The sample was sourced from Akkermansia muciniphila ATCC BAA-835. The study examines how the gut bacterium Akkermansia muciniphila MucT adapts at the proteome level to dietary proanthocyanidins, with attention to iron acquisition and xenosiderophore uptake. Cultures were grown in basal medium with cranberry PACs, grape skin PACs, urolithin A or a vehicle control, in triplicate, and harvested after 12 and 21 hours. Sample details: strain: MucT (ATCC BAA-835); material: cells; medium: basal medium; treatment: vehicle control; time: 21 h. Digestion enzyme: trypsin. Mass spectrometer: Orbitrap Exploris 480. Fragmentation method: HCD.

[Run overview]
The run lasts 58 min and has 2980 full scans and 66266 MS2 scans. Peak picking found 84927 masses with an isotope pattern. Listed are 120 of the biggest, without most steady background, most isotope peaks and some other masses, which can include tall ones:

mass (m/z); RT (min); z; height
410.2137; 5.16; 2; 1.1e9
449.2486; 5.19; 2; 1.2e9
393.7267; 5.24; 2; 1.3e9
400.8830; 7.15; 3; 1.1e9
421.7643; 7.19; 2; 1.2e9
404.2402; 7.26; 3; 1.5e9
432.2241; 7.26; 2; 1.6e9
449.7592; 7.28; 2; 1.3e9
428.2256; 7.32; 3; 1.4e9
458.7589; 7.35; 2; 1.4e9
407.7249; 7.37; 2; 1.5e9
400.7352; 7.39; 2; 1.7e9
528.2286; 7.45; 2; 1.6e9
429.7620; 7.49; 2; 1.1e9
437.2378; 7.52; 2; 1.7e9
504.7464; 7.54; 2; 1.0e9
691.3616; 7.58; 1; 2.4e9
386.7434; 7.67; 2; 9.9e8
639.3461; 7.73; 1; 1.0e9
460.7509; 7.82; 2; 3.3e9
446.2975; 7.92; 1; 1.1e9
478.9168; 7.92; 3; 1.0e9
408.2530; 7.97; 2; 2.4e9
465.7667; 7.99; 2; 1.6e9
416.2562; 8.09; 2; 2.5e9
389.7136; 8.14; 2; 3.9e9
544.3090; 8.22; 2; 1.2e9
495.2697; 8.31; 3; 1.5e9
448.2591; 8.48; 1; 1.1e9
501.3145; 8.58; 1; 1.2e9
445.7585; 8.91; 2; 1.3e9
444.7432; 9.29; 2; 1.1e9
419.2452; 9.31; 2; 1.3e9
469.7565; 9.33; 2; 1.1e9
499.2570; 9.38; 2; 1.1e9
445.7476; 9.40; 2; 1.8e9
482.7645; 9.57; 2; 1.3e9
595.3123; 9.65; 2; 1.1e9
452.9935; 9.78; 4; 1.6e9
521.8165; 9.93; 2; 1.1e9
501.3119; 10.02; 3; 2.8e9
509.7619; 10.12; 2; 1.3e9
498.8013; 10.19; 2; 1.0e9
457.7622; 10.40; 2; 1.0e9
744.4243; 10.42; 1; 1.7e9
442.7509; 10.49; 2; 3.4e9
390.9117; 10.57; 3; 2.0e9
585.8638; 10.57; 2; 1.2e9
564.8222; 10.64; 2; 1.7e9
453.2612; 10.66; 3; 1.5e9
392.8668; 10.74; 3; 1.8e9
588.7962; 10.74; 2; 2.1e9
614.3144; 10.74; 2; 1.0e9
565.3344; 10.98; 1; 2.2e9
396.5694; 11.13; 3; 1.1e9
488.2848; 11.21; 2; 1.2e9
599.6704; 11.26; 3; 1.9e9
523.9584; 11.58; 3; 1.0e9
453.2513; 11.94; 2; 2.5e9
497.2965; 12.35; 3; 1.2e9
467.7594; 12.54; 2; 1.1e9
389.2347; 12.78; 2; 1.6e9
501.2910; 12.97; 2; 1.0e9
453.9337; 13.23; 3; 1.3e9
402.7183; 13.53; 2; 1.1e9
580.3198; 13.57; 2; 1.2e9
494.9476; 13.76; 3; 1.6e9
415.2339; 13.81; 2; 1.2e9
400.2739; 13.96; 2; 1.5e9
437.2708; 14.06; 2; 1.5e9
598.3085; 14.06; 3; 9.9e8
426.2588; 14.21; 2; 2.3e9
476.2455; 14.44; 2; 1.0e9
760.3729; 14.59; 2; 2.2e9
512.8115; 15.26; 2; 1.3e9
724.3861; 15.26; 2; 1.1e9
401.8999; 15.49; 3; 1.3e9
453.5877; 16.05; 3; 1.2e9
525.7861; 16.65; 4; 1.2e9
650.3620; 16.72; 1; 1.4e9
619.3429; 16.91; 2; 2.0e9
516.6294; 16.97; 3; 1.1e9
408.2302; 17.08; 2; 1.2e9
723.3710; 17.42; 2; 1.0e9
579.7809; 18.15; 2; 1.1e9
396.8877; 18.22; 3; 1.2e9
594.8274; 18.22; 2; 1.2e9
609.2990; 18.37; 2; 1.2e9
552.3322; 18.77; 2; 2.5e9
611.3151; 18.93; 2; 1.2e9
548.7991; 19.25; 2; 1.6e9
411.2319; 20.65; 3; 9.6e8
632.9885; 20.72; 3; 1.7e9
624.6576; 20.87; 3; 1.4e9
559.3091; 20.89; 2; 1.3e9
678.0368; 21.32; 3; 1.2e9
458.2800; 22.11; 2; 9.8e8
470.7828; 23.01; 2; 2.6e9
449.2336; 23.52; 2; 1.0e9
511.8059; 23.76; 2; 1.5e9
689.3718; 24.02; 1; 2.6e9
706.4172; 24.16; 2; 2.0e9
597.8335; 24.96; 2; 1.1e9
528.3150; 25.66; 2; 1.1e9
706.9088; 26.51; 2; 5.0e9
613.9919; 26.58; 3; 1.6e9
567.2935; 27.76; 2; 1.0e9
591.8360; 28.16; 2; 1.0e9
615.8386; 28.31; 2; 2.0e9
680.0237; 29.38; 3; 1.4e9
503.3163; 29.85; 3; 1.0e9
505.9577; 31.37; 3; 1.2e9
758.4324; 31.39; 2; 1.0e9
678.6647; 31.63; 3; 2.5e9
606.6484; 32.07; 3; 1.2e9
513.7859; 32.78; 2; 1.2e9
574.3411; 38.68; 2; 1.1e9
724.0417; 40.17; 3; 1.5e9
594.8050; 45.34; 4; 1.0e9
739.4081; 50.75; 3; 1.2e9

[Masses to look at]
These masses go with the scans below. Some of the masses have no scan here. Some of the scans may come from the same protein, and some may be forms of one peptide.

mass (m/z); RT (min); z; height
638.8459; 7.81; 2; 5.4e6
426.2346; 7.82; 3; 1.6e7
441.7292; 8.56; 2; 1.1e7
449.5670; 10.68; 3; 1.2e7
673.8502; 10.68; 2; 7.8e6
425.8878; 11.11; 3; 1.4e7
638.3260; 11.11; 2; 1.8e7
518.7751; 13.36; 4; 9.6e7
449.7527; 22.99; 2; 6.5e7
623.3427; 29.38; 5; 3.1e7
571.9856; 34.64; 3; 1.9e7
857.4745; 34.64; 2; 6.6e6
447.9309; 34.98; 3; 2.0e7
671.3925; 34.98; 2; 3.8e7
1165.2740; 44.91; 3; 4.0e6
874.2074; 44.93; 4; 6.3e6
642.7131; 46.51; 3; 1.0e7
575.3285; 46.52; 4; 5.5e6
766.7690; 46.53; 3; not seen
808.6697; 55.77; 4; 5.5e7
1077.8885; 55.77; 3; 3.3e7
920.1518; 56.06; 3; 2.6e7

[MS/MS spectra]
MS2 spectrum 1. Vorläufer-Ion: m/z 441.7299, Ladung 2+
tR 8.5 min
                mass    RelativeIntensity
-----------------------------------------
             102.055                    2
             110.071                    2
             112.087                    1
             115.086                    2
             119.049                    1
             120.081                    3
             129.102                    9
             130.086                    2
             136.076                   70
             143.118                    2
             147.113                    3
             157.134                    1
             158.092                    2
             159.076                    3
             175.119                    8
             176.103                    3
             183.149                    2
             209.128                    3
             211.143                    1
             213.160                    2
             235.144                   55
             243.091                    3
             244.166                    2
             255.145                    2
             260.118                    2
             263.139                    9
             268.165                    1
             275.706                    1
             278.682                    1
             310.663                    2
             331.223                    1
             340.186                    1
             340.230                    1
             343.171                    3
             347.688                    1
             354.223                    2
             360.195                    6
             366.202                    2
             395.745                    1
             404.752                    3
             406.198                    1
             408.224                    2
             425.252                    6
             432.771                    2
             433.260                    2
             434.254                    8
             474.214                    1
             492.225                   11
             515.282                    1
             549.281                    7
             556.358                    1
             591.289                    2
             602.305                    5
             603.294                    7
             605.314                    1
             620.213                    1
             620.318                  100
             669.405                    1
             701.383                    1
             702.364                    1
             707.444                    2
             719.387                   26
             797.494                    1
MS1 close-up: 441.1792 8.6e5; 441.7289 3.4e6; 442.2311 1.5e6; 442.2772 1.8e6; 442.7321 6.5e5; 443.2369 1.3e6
Candidate sequences:
* YVADRMK (confidence 99%)
Protein: Tryptophanase (Amuc_1995, B2UP35)
Matched peaks:
* 112.087 = R-NH3 immonium
* 129.102 = y(1)-H2O
* 130.086 = y(1)-NH3
* 136.076 = Y immonium
* 147.113 = y(1)
* 235.144 = a(2)
* 263.139 = b(2)
* 310.663 = y(5)²⁺
* 343.171 = int(ADR)
* 360.195 = y(6)²⁺
* 434.254 = y(3)
* 474.214 = int(ADRM)
* 549.281 = y(4)
* 602.305 = y(5)-H2O
* 603.294 = y(5)-NH3
* 620.318 = y(5)
* 701.383 = y(6)-H2O
* 702.364 = y(6)-NH3
* 719.387 = y(6)

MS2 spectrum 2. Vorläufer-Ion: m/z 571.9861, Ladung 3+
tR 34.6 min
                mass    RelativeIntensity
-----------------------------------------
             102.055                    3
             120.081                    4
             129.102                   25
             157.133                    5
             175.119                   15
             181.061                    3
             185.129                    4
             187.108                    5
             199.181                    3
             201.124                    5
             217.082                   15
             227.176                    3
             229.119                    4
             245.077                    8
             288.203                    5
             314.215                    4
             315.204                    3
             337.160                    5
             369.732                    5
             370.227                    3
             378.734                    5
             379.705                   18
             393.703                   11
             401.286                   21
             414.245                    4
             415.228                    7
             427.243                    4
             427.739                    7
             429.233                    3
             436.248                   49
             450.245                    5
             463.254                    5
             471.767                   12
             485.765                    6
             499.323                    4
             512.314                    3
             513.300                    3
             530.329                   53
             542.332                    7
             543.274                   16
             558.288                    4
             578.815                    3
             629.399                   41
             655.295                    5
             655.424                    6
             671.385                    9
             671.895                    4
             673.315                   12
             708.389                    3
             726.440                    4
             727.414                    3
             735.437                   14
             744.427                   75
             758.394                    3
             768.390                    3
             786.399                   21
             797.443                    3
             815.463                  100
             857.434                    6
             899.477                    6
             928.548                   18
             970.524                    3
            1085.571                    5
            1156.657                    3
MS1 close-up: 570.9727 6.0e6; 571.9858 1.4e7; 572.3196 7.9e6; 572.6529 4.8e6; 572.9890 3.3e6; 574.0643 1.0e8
Candidate sequences:
* DEKGKDILADVELLR (confidence 99%)
Protein: Tryptophanase (Amuc_1995, B2UP35)
Matched peaks:
* 102.055 = E immonium
* 157.133 = int(LA-CO)
* 175.119 = y(1)
* 185.129 = int(LA)
* 199.181 = int(IL-CO)
* 201.124 = int(DI-CO)
* 217.082 = a(2)
* 227.176 = int(IL)
* 229.119 = int(DI)
* 245.077 = b(2)
* 288.203 = y(2)
* 315.204 = y(5)²⁺
* 337.160 = b(6)²⁺
* 393.703 = b(7)²⁺
* 401.286 = y(3)
* 450.245 = b(8)²⁺
* 485.765 = b(9)²⁺
* 512.314 = y(4)-H2O
* 513.300 = y(4)-NH3
* 530.329 = y(4)
* 543.274 = b(10)²⁺
* 558.288 = b(5)
* 629.399 = y(5)
* 671.385 = y(12)²⁺
* 673.315 = b(6)
* 735.437 = y(13)²⁺
* 744.427 = y(6)
* 768.390 = b(7)-H2O
* 786.399 = b(7)
* 815.463 = y(7)
* 899.477 = b(8)
* 928.548 = y(8)
* 970.524 = b(9)
* 1156.657 = y(10)

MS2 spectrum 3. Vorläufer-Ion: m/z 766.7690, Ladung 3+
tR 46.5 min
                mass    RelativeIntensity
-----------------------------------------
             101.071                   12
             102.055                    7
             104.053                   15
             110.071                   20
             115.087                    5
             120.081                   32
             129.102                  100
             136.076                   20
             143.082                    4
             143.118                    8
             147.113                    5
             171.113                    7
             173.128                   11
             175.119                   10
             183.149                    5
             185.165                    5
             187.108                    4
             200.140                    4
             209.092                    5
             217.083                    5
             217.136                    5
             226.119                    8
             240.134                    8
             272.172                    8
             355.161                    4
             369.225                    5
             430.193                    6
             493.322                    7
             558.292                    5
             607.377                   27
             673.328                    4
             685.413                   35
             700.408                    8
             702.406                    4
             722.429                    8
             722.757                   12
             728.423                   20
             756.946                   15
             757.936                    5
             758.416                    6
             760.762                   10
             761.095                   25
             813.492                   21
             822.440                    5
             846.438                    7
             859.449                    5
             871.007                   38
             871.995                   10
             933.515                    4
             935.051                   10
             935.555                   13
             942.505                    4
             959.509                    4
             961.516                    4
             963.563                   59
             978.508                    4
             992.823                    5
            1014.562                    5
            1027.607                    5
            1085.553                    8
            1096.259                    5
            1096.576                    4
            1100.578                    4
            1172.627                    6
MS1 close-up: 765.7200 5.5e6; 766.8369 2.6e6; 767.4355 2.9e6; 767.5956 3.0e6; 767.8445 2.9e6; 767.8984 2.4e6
Relative to scan 2, the neutral mass is about 584.35 Da heavier. The peaks in common include that scan's b(5), b(6) and y(1). Moved by the same mass, divided by the ion's charge: that scan's y(5)²⁺ to 607.377 (y(10)²⁺ here), y(12)²⁺ to 963.563 (y(17)²⁺ here), y(13)²⁺ to 1027.607 (y(18)²⁺ here).
Candidate sequences:
* DEKGKDILADVELLRLAFPR (confidence 99%)
Protein: Tryptophanase (Amuc_1995, B2UP35)
Matched peaks:
* 102.055 = E immonium
* 120.081 = F immonium
* 175.119 = y(1)
* 217.083 = a(2)
* 272.172 = y(2)
* 355.161 = b(3)-H2O
* 430.193 = b(4)
* 493.322 = y(8)²⁺
* 558.292 = b(5)
* 607.377 = y(10)²⁺
* 673.328 = b(6)
* 685.413 = y(18)³⁺
* 700.408 = y(12)²⁺
* 728.423 = y(19)³⁺
* 756.946 = y(13)²⁺
* 760.762 = precursor-H2O³⁺
* 761.095 = precursor-NH3³⁺
* 813.492 = y(14)²⁺
* 871.007 = y(15)²⁺
* 935.051 = y(16)²⁺
* 935.555 = y(16)²⁺ M+1
* 963.563 = y(17)²⁺
* 1027.607 = y(18)²⁺
* 1085.553 = b(10)

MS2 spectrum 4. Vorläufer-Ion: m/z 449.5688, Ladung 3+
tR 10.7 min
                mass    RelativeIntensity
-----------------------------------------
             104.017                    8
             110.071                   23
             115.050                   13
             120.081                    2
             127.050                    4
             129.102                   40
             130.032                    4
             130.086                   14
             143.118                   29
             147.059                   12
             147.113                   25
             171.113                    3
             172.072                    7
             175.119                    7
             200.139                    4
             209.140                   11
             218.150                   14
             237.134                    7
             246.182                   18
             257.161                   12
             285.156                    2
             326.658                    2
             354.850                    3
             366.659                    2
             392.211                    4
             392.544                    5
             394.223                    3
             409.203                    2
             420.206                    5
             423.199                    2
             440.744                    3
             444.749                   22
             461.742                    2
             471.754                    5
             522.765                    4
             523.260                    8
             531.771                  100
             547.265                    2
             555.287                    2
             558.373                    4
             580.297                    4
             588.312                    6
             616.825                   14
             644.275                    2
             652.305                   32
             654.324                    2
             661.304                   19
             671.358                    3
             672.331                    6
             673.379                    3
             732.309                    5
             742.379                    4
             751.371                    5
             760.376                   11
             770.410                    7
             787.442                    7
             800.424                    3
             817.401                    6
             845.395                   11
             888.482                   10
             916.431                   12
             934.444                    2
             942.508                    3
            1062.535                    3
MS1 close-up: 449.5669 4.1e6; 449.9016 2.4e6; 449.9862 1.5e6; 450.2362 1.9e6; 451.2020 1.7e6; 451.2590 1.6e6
Candidate sequences:
* GGGIC(+71.04)TNDRAIAK (confidence 90%)
Protein: Tryptophanase (Amuc_1995, B2UP35)
Matched peaks:
* 115.050 = b(2)
* 129.102 = y(1)-H2O
* 130.086 = y(1)-NH3
* 143.118 = int(GI-CO)
* 147.113 = y(1)
* 171.113 = int(GI)
* 172.072 = b(3)
* 200.139 = y(2)-H2O
* 218.150 = y(2)
* 257.161 = a(4)
* 285.156 = b(4)
* 392.544 = y(10)³⁺
* 394.223 = y(7)²⁺
* 444.749 = y(8)²⁺
* 522.765 = y(9)-H2O²⁺
* 523.260 = y(9)-NH3²⁺
* 531.771 = y(9)²⁺
* 558.373 = y(5)
* 588.312 = y(10)²⁺
* 616.825 = y(11)²⁺
* 770.410 = y(7)-NH3
* 787.442 = y(7)
* 888.482 = y(8)
* 1062.535 = y(9)

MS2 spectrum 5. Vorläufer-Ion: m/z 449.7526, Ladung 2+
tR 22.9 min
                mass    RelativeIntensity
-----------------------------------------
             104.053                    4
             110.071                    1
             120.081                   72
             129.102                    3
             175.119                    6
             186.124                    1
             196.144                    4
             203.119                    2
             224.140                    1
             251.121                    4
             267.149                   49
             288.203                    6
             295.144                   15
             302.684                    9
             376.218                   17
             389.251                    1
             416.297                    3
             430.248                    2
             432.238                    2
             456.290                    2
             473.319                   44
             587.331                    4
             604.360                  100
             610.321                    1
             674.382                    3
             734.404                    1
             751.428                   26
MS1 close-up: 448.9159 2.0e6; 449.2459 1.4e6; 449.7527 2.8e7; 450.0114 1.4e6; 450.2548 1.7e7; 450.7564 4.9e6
Candidate sequences:
* FFMGKLR (confidence 99%)
Protein: Tryptophanase (Amuc_1995, B2UP35)
Matched peaks:
* 104.053 = M immonium
* 120.081 = F immonium
* 175.119 = y(1)
* 186.124 = int(GK)
* 267.149 = a(2)
* 288.203 = y(2)
* 295.144 = b(2)
* 302.684 = y(5)²⁺
* 376.218 = y(6)²⁺
* 416.297 = y(3)
* 430.248 = int(MGKL)
* 456.290 = y(4)-NH3
* 473.319 = y(4)
* 587.331 = y(5)-NH3
* 604.360 = y(5)
* 734.404 = y(6)-NH3
* 751.428 = y(6)

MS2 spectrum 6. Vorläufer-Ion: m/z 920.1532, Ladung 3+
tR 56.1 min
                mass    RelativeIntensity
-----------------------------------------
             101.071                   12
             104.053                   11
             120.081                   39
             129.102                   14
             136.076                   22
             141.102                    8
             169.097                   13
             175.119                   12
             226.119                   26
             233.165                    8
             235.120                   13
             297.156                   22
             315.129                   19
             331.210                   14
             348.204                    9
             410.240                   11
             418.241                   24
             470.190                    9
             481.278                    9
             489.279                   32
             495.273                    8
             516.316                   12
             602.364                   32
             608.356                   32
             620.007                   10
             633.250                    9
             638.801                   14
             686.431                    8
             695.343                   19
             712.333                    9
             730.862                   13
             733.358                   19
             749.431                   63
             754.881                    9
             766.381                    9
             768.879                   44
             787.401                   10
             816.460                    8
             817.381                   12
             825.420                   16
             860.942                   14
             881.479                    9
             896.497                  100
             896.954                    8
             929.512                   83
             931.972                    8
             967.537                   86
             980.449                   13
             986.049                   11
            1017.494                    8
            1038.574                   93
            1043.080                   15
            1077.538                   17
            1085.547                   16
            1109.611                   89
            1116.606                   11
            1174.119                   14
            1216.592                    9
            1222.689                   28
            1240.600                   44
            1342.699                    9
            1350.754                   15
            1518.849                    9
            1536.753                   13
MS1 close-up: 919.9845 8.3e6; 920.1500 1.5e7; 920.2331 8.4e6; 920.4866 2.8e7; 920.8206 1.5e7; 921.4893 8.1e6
Candidate sequences:
* FLPHIPQEDYPAGALAAAFFIASGVR (confidence 99%)
Protein: Tryptophanase (Amuc_1995, B2UP35)
Matched peaks:
* 101.071 = Q immonium
* 120.081 = F immonium
* 136.076 = Y immonium
* 141.102 = int(PA-CO)
* 169.097 = int(PA)
* 175.119 = y(1)
* 226.119 = int(PQ)
* 233.165 = a(2)
* 235.120 = int(PH)
* 297.156 = int(PAGA)
* 331.210 = y(3)
* 348.204 = int(LPH)
* 410.240 = int(PAGAL)
* 418.241 = y(4)
* 470.190 = int(PQED)
* 481.278 = int(PAGALA)
* 489.279 = y(5)
* 495.273 = b(4)
* 602.364 = y(6)
* 608.356 = b(5)
* 633.250 = int(PQEDY)
* 733.358 = b(13)²⁺
* 749.431 = y(7)
* 768.879 = b(14)²⁺
* 825.420 = b(15)²⁺
* 860.942 = b(16)²⁺
* 896.497 = y(8)
* 931.972 = b(18)²⁺
* 967.537 = y(9)
* 1038.574 = y(10)
* 1077.538 = b(9)
* 1109.611 = y(11)
* 1222.689 = y(12)
* 1240.600 = b(10)
* 1350.754 = y(14)
* 1518.849 = y(16)
* 1536.753 = b(14)
Probable second peptide in the scan: ADQITEKLADMLDFNLPEAVVEREVYGILQQK [z=4] - b(3) 315.129, y(4) 516.316, b(10) 1085.547, b(11) 1216.592

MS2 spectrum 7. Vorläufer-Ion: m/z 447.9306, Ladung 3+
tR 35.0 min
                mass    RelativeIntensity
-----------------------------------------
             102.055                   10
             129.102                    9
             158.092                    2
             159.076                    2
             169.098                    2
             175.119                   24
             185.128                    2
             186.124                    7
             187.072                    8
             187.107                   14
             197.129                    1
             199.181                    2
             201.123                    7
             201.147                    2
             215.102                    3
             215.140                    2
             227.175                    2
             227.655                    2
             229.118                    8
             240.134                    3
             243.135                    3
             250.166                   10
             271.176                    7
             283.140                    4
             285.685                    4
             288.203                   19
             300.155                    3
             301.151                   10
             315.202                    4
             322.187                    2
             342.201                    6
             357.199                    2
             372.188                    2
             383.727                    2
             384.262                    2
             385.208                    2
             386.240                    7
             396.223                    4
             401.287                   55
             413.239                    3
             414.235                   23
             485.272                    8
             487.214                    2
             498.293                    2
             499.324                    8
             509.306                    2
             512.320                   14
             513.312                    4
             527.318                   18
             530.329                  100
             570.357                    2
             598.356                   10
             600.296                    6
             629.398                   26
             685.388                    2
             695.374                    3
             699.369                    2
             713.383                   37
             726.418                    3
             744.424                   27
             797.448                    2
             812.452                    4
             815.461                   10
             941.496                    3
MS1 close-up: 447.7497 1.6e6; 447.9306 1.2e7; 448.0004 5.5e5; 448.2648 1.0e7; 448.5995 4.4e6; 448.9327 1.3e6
Relative to scan 2, the neutral mass is about 372.17 Da lighter. Shared peaks include that scan's y(1), y(2), y(3), y(4), y(5), y(5)²⁺, y(6) and y(7). Moved by the same mass: that scan's b(5) to 186.124 (b(2) here), b(6) to 301.151 (b(3) here), b(7) to 414.235 (b(4) here), b(8) to 527.318 (b(5) here), b(9) to 598.356 (b(6) here).
Candidate sequences:
* GKDILADVELLR (confidence 99%)
Protein: Tryptophanase (Amuc_1995, B2UP35)
Matched peaks:
* 102.055 = E immonium
* 158.092 = y(1)-NH3
* 159.076 = int(AD-CO)
* 169.098 = b(2)-NH3
* 175.119 = y(1)
* 185.128 = int(LA)
* 186.124 = b(2)
* 187.072 = int(AD)
* 187.107 = int(DV-CO)
* 199.181 = int(IL-CO)
* 201.123 = int(DI-CO)
* 201.147 = y(3)²⁺
* 215.102 = int(DV)
* 215.140 = int(EL-CO)
* 227.175 = int(IL)
* 229.118 = int(DI)
* 243.135 = int(EL)
* 271.176 = y(2)-NH3
* 283.140 = b(3)-H2O
* 288.203 = y(2)
* 300.155 = int(LAD)
* 301.151 = b(3)
* 315.202 = y(5)²⁺
* 342.201 = int(DIL)
* 357.199 = b(7)²⁺
* 384.262 = y(3)-NH3
* 386.240 = a(4)
* 396.223 = b(4)-H2O
* 401.287 = y(3)
* 413.239 = int(DILA)
* 414.235 = b(4)
* 499.324 = a(5)
* 509.306 = b(5)-H2O
* 512.320 = y(4)-H2O
* 527.318 = b(5)
* 530.329 = y(4)
* 570.357 = a(6)
* 598.356 = b(6)
* 629.398 = y(5)
* 685.388 = a(7)
* 695.374 = b(7)-H2O
* 713.383 = b(7)
* 726.418 = y(6)-H2O
* 744.424 = y(6)
* 797.448 = y(7)-H2O
* 812.452 = b(8)
* 815.461 = y(7)
* 941.496 = b(9)

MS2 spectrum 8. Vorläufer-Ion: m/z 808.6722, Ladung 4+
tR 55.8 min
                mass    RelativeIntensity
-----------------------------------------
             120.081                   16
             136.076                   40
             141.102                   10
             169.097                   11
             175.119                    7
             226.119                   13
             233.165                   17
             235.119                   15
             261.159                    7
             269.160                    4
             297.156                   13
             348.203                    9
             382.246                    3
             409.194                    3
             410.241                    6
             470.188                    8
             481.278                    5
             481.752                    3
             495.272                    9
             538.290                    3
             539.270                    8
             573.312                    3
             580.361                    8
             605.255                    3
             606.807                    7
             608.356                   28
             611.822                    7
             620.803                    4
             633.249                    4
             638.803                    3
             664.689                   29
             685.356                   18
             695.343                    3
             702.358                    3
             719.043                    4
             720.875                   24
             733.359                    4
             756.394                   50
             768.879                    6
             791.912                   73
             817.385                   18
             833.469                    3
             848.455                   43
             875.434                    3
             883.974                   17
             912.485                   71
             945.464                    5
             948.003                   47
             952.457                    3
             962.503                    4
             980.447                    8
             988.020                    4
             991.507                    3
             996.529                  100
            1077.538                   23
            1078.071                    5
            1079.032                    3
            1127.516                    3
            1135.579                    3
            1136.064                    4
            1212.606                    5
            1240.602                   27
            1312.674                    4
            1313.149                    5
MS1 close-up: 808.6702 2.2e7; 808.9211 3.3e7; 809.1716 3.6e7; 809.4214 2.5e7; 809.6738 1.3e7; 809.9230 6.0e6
Compared with scan 6, this peptide measures about 473.22 Da heavier. The peaks in common include scan 6's b(4), b(5), b(9), b(10), b(13)²⁺, b(14)²⁺ and y(1).
Candidate sequences:
* FLPHIPQEDYPAGALAAAFFIASGVRGMER (confidence 90%)
Protein: Tryptophanase (Amuc_1995, B2UP35)
Matched peaks:
* 120.081 = F immonium
* 136.076 = Y immonium
* 141.102 = int(PA-CO)
* 169.097 = int(PA)
* 175.119 = y(1)
* 226.119 = int(PQ)
* 233.165 = a(2)
* 235.119 = int(PH)
* 261.159 = b(2)
* 297.156 = int(PAGA)
* 348.203 = int(LPH)
* 410.241 = int(PAGAL)
* 470.188 = int(PQED)
* 481.278 = int(PAGALA)
* 495.272 = b(4)
* 538.290 = y(10)²⁺
* 539.270 = b(9)²⁺
* 573.312 = int(PHIPQ)
* 580.361 = a(5)
* 608.356 = b(5)
* 611.822 = y(11)²⁺
* 620.803 = b(10)²⁺
* 633.249 = int(PQEDY)
* 664.689 = y(20)³⁺
* 685.356 = y(12)²⁺
* 702.358 = int(PHIPQE)
* 719.043 = y(21)³⁺
* 720.875 = y(13)²⁺
* 733.359 = b(13)²⁺
* 756.394 = y(14)²⁺
* 768.879 = b(14)²⁺
* 791.912 = y(15)²⁺
* 833.469 = b(7)
* 848.455 = y(16)²⁺
* 875.434 = y(25)³⁺
* 883.974 = y(17)²⁺
* 912.485 = y(18)²⁺
* 948.003 = y(19)²⁺
* 962.503 = b(8)
* 988.020 = y(20)-NH3²⁺
* 996.529 = y(20)²⁺
* 1077.538 = b(9)
* 1135.579 = b(21)²⁺
* 1212.606 = a(10)
* 1240.602 = b(10)

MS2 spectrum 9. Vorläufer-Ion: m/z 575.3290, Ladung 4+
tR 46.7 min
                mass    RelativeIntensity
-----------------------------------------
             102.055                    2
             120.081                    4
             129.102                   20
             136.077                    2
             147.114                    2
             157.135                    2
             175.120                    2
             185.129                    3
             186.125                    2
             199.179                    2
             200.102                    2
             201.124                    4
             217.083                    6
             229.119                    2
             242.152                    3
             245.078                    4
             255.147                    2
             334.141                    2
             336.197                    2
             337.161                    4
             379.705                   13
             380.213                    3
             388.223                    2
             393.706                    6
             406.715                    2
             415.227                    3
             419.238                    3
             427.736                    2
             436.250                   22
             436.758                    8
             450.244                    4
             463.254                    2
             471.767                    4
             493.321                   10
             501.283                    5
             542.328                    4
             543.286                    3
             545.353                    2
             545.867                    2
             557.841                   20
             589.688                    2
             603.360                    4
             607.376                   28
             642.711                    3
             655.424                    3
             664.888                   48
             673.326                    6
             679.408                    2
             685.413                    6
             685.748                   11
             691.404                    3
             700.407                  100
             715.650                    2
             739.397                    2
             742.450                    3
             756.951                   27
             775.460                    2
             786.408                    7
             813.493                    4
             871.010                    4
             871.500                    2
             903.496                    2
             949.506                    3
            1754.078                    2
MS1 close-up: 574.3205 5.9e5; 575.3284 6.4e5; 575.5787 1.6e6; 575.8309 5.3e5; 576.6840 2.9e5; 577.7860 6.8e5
Same neutral mass as scan 3, in a different charge state and at about the same time. Shared peaks include that scan's y(1), y(8)²⁺, y(10)²⁺, y(12)²⁺, y(13)²⁺, y(14)²⁺, y(15)²⁺ and y(18)³⁺.
Candidate sequences:
* DEKGKDILADVELLRLAFPR (confidence 99%)
Protein: Tryptophanase (Amuc_1995, B2UP35)
Matched peaks:
* 102.055 = E immonium
* 120.081 = F immonium
* 157.135 = int(LA-CO)
* 175.120 = y(1)
* 185.129 = int(LA)
* 186.125 = int(KG)
* 201.124 = int(DI-CO)
* 217.083 = a(2)
* 229.119 = int(DI)
* 245.078 = b(2)
* 255.147 = y(2)-NH3
* 337.161 = b(6)²⁺
* 393.706 = b(7)²⁺
* 419.238 = y(3)
* 450.244 = b(8)²⁺
* 493.321 = y(8)²⁺
* 543.286 = b(10)²⁺
* 557.841 = y(9)²⁺
* 603.360 = y(5)
* 607.376 = y(10)²⁺
* 642.711 = y(17)³⁺
* 664.888 = y(11)²⁺
* 673.326 = b(6)
* 685.413 = y(18)³⁺
* 685.748 = y(18)³⁺ M+1
* 691.404 = y(12)-H2O²⁺
* 700.407 = y(12)²⁺
* 742.450 = y(6)-NH3
* 756.951 = y(13)²⁺
* 786.408 = b(7)
* 813.493 = y(14)²⁺
* 871.010 = y(15)²⁺

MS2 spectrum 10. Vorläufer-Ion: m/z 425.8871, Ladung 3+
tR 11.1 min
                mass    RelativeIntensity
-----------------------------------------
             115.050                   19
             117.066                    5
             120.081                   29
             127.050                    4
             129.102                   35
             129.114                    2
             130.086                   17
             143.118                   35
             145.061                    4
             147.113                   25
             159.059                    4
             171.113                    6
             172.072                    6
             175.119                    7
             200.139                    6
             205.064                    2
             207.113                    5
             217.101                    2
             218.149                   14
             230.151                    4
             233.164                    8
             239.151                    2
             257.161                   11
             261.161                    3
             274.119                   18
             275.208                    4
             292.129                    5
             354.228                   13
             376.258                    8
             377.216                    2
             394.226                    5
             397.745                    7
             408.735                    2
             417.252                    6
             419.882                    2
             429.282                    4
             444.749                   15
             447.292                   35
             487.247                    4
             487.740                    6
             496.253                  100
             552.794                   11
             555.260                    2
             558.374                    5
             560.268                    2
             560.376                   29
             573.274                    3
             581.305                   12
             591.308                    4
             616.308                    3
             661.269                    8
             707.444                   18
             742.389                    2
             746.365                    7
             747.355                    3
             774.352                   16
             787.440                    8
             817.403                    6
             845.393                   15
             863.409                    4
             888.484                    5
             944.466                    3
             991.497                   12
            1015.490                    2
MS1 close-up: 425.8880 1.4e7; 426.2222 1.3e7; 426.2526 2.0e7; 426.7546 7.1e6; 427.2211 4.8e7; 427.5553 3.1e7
Against scan 4, the neutral mass is about 71.05 Da lighter. Recurring here: that scan's b(3), y(1), y(2), y(5), y(7), y(7)²⁺, y(8) and y(8)²⁺. Moved by the same mass, divided by the ion's charge: scan 4's y(9) to 991.497, y(9)²⁺ to 496.253, y(10)²⁺ to 552.794, y(11)²⁺ to 581.305.
Candidate sequences:
* GGGICTNDRAIAK (confidence 99%)
Protein: Tryptophanase (Amuc_1995, B2UP35)
Matched peaks:
* 115.050 = b(2)
* 129.102 = y(1)-H2O
* 129.114 = R immonium
* 130.086 = y(1)-NH3
* 147.113 = y(1)
* 172.072 = b(3)
* 200.139 = y(2)-H2O
* 218.149 = y(2)
* 394.226 = y(7)²⁺
* 419.882 = precursor-H2O³⁺
* 444.749 = y(8)²⁺
* 487.247 = y(9)-H2O²⁺
* 487.740 = y(9)-NH3²⁺
* 496.253 = y(9)²⁺
* 552.794 = y(10)²⁺
* 558.374 = y(5)
* 581.305 = y(11)²⁺
* 787.440 = y(7)
* 888.484 = y(8)
* 991.497 = y(9)

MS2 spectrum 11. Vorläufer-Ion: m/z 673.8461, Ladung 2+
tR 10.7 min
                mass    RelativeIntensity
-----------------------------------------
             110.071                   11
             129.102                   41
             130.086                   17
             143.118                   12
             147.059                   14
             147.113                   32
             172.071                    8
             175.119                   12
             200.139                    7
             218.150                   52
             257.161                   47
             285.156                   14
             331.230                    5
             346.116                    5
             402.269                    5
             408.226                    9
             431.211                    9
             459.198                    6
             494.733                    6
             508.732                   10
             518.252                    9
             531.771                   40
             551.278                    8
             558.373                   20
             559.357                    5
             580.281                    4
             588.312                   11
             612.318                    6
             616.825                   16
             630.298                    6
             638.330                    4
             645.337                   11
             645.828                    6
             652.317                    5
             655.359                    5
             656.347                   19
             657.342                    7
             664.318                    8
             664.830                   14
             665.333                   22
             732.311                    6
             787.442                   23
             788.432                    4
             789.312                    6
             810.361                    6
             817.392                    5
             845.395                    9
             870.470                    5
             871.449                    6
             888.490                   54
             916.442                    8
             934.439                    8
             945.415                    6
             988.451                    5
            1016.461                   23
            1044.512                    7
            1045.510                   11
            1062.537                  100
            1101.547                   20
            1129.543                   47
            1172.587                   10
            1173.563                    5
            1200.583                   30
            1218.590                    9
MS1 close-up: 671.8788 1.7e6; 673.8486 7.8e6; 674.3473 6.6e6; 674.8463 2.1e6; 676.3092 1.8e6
Same neutral mass as scan 4, at another charge and at about the same time. Shared peaks include that scan's y(2), y(5), y(7), y(8), y(9), y(9)²⁺, y(10)²⁺ and y(11)²⁺.
Candidate sequences:
* GGGIC(+71.04)TNDRAIAK (confidence 90%)
Protein: Tryptophanase (Amuc_1995, B2UP35)
Matched peaks:
* 129.102 = y(1)-H2O
* 130.086 = y(1)-NH3
* 147.113 = y(1)
* 172.071 = b(3)
* 200.139 = y(2)-H2O
* 218.150 = y(2)
* 257.161 = a(4)
* 285.156 = b(4)
* 331.230 = y(3)
* 402.269 = y(4)
* 459.198 = b(5)
* 508.732 = b(10)²⁺
* 531.771 = y(9)²⁺
* 558.373 = y(5)
* 588.312 = y(10)²⁺
* 616.825 = y(11)²⁺
* 645.337 = y(12)²⁺
* 665.333 = precursor-NH3²⁺
* 787.442 = y(7)
* 789.312 = b(8)
* 870.470 = y(8)-H2O
* 888.490 = y(8)
* 945.415 = b(9)
* 1016.461 = b(10)
* 1045.510 = y(9)-NH3
* 1062.537 = y(9)
* 1101.547 = a(11)
* 1129.543 = b(11)
* 1172.587 = a(12)
* 1200.583 = b(12)

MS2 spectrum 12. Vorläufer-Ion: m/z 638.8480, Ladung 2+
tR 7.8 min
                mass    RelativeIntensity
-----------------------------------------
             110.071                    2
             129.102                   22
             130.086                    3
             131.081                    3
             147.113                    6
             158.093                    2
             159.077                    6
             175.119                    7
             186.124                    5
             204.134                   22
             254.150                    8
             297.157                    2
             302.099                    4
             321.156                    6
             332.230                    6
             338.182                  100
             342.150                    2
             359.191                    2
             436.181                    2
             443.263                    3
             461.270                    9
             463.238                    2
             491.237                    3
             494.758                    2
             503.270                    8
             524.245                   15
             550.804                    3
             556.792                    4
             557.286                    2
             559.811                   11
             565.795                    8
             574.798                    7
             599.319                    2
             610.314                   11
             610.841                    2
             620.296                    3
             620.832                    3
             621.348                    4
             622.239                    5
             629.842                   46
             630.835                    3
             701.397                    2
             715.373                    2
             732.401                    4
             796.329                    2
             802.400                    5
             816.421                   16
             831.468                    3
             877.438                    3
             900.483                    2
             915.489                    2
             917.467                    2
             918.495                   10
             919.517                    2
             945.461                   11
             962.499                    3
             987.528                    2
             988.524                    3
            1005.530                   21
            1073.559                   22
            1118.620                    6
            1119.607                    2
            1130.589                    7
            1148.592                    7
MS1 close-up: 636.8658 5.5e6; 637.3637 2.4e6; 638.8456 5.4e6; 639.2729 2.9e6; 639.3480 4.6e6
Candidate sequences:
* GTLSSVRDEKGK (confidence 99%)
Protein: Tryptophanase (Amuc_1995, B2UP35)
Matched peaks:
* 129.102 = y(1)-H2O
* 130.086 = y(1)-NH3
* 131.081 = a(2)
* 147.113 = y(1)
* 159.077 = b(2)
* 186.124 = y(2)-H2O
* 204.134 = y(2)
* 254.150 = b(3)-H2O
* 332.230 = y(3)
* 359.191 = b(4)
* 443.263 = y(4)-H2O
* 461.270 = y(4)
* 494.758 = y(9)-NH3²⁺
* 503.270 = y(9)²⁺
* 550.804 = y(10)-H2O²⁺
* 556.792 = b(11)-H2O²⁺
* 557.286 = b(11)-NH3²⁺
* 559.811 = y(10)²⁺
* 565.795 = b(11)²⁺
* 629.842 = precursor-H2O²⁺
* 701.397 = b(7)
* 715.373 = y(6)-NH3
* 732.401 = y(6)
* 816.421 = b(8)
* 831.468 = y(7)
* 900.483 = y(8)-H2O
* 917.467 = a(9)
* 918.495 = y(8)
* 945.461 = b(9)
* 987.528 = y(9)-H2O
* 988.524 = y(9)-H2O M+1
* 1005.530 = y(9)
* 1073.559 = b(10)
* 1118.620 = y(10)
* 1130.589 = b(11)

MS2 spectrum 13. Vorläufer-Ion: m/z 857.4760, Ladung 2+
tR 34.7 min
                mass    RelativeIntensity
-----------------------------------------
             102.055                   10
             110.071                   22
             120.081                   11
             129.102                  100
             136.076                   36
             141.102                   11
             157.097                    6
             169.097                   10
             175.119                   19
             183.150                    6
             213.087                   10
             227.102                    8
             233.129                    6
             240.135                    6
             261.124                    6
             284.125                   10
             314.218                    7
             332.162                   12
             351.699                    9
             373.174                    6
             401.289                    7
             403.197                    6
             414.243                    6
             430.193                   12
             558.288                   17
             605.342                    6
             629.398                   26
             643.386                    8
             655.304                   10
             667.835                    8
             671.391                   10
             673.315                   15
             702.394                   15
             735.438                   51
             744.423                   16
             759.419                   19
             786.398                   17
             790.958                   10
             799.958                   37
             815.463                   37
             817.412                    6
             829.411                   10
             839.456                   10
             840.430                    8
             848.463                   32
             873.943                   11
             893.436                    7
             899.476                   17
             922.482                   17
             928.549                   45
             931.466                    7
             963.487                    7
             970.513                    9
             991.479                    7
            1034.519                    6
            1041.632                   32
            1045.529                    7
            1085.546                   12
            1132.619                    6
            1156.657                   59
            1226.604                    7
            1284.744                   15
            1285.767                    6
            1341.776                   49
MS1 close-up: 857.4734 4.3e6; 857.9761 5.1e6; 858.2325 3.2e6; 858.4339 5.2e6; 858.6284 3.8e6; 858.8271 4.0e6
Same neutral mass as scan 2, at another charge and at about the same time. Shared peaks include that scan's y(3), y(5), y(6), y(7), y(8), y(10), y(12)²⁺ and y(13)²⁺.
Candidate sequences:
* DEKGKDILADVELLR (confidence 99%)
Protein: Tryptophanase (Amuc_1995, B2UP35)
Matched peaks:
* 102.055 = E immonium
* 175.119 = y(1)
* 314.218 = int(KGK)
* 373.174 = b(3)
* 401.289 = y(3)
* 430.193 = b(4)
* 558.288 = b(5)
* 629.398 = y(5)
* 655.304 = b(6)-H2O
* 671.391 = y(12)²⁺
* 673.315 = b(6)
* 735.438 = y(13)²⁺
* 744.423 = y(6)
* 786.398 = b(7)
* 790.958 = y(14)-H2O²⁺
* 799.958 = y(14)²⁺
* 815.463 = y(7)
* 848.463 = precursor-H2O²⁺
* 899.476 = b(8)
* 928.549 = y(8)
* 970.513 = b(9)
* 1041.632 = y(9)
* 1085.546 = b(10)
* 1156.657 = y(10)
* 1284.744 = y(11)
* 1341.776 = y(12)

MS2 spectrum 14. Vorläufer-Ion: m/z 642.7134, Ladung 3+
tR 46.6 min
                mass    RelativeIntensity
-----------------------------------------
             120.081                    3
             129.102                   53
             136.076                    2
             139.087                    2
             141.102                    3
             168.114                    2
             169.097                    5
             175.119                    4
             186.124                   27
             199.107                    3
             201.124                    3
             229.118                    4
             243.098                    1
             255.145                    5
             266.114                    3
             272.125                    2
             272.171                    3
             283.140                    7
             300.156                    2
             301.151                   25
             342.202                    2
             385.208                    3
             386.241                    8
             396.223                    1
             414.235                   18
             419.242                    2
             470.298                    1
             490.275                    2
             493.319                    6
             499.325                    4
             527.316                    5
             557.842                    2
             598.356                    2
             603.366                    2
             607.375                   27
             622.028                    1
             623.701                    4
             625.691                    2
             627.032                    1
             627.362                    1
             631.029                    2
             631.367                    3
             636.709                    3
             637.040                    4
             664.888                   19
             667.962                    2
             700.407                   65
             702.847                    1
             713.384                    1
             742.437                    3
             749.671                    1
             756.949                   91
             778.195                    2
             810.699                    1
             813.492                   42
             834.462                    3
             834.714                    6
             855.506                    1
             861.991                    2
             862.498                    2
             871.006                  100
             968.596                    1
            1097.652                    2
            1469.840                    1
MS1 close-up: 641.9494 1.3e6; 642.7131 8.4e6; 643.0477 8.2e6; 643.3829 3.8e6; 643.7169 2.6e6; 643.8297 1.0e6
Against scan 3, the neutral mass is about 372.17 Da lighter. Shared peaks include scan 3's y(1), y(2), y(8)²⁺, y(10)²⁺, y(12)²⁺, y(13)²⁺, y(14)²⁺ and y(15)²⁺. Moved by the same mass: that scan's b(5) to 186.124 (b(2) here), b(10) to 713.384 (b(7) here).
Candidate sequences:
* GKDILADVELLRLAFPR (confidence 99%)
Protein: Tryptophanase (Amuc_1995, B2UP35)
Matched peaks:
* 120.081 = F immonium
* 168.114 = b(2)-H2O
* 169.097 = b(2)-NH3
* 175.119 = y(1)
* 186.124 = b(2)
* 199.107 = b(4)-NH3²⁺
* 201.124 = int(DI-CO)
* 229.118 = int(DI)
* 255.145 = y(2)-NH3
* 272.171 = y(2)
* 283.140 = b(3)-H2O
* 300.156 = int(LAD)
* 301.151 = b(3)
* 342.202 = int(DIL)
* 386.241 = a(4)
* 396.223 = b(4)-H2O
* 414.235 = b(4)
* 419.242 = y(3)
* 470.298 = int(KDIL)
* 490.275 = y(4)
* 493.319 = y(8)²⁺
* 499.325 = a(5)
* 527.316 = b(5)
* 557.842 = y(9)²⁺
* 598.356 = b(6)
* 603.366 = y(5)
* 607.375 = y(10)²⁺
* 623.701 = y(16)³⁺
* 636.709 = precursor-H2O³⁺
* 637.040 = precursor-NH3³⁺
* 664.888 = y(11)²⁺
* 700.407 = y(12)²⁺
* 713.384 = b(7)
* 742.437 = y(6)-NH3
* 756.949 = y(13)²⁺
* 813.492 = y(14)²⁺
* 861.991 = y(15)-H2O²⁺
* 862.498 = y(15)-NH3²⁺
* 871.006 = y(15)²⁺
* 968.596 = y(8)-NH3
* 1097.652 = y(9)-NH3

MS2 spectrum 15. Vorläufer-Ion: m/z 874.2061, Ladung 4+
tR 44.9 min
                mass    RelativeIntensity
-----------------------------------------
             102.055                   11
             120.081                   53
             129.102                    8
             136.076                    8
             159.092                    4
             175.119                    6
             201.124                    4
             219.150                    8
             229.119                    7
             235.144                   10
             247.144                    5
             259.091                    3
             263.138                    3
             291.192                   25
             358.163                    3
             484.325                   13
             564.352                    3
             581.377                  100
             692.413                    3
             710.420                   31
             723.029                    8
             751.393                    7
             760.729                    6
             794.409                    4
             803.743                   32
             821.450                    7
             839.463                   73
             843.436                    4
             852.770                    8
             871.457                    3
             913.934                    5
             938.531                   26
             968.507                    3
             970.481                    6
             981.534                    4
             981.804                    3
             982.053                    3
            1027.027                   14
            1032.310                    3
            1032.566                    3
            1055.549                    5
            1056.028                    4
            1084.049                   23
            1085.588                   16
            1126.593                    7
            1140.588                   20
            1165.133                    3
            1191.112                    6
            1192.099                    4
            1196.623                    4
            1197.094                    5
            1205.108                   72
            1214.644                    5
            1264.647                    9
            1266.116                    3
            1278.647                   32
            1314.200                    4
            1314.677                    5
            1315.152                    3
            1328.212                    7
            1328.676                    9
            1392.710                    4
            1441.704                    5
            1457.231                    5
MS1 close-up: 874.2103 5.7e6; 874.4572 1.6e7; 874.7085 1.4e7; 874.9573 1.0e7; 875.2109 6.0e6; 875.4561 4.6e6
Candidate sequences:
* YVADRMKWLYDNRDLIGGLEFVEEPPVLR (confidence 99%)
Protein: Tryptophanase (Amuc_1995, B2UP35)
Matched peaks:
* 102.055 = E immonium
* 120.081 = F immonium
* 136.076 = Y immonium
* 159.092 = W immonium
* 175.119 = y(1)
* 201.124 = int(DL-CO)
* 219.150 = int(FV-CO)
* 229.119 = int(DL)
* 235.144 = a(2)
* 247.144 = int(FV)
* 259.091 = int(EE)
* 263.138 = b(2)
* 291.192 = y(5)²⁺
* 358.163 = int(VEE)
* 484.325 = y(4)
* 564.352 = y(5)-NH3
* 581.377 = y(5)
* 692.413 = y(6)-H2O
* 710.420 = y(6)
* 723.029 = b(18)³⁺
* 760.729 = b(19)³⁺
* 803.743 = b(20)³⁺
* 821.450 = y(7)-H2O
* 839.463 = y(7)
* 852.770 = b(21)³⁺
* 913.934 = b(14)²⁺
* 938.531 = y(8)
* 970.481 = b(15)²⁺
* 1027.027 = b(16)²⁺
* 1055.549 = b(17)²⁺
* 1084.049 = b(18)²⁺
* 1085.588 = y(9)
* 1140.588 = b(19)²⁺
* 1196.623 = y(10)-H2O
* 1205.108 = b(20)²⁺
* 1214.644 = y(10)
* 1278.647 = b(21)²⁺
* 1392.710 = b(23)²⁺
* 1441.704 = b(11)
* 1457.231 = b(24)²⁺

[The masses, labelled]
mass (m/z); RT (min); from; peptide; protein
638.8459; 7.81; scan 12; GTLSSVRDEKGK; Tryptophanase (B2UP35)
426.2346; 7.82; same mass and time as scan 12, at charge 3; GTLSSVRDEKGK; Tryptophanase (B2UP35)
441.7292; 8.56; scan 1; YVADRMK; Tryptophanase (B2UP35)
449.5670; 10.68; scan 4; GGGIC(+71.04)TNDRAIAK; Tryptophanase (B2UP35)
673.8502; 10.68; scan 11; GGGIC(+71.04)TNDRAIAK; Tryptophanase (B2UP35)
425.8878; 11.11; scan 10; GGGICTNDRAIAK; Tryptophanase (B2UP35)
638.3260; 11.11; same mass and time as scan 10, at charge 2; GGGICTNDRAIAK; Tryptophanase (B2UP35)
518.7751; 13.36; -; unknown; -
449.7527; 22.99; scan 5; FFMGKLR; Tryptophanase (B2UP35)
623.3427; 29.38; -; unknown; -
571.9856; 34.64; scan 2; DEKGKDILADVELLR; Tryptophanase (B2UP35)
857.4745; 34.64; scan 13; DEKGKDILADVELLR; Tryptophanase (B2UP35)
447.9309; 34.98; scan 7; GKDILADVELLR; Tryptophanase (B2UP35)
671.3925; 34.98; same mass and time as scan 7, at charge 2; GKDILADVELLR; Tryptophanase (B2UP35)
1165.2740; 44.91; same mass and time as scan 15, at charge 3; YVADRMKWLYDNRDLIGGLEFVEEPPVLR; Tryptophanase (B2UP35)
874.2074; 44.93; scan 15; YVADRMKWLYDNRDLIGGLEFVEEPPVLR; Tryptophanase (B2UP35)
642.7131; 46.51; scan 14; GKDILADVELLRLAFPR; Tryptophanase (B2UP35)
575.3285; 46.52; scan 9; DEKGKDILADVELLRLAFPR; Tryptophanase (B2UP35)
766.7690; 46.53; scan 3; DEKGKDILADVELLRLAFPR; Tryptophanase (B2UP35)
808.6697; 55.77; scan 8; FLPHIPQEDYPAGALAAAFFIASGVRGMER; Tryptophanase (B2UP35)
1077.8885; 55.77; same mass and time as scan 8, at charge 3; FLPHIPQEDYPAGALAAAFFIASGVRGMER; Tryptophanase (B2UP35)
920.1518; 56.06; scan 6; FLPHIPQEDYPAGALAAAFFIASGVR; Tryptophanase (B2UP35)

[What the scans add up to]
- Scans 1, 2, 3, 4, 5, 6, 7, 8, 9, 10, 11, 12, 13, 14 and 15: 11 peptides of Tryptophanase (Amuc_1995, B2UP35). These scans cover residues 277-289, 365-421 and 431-466 of its 487 residues.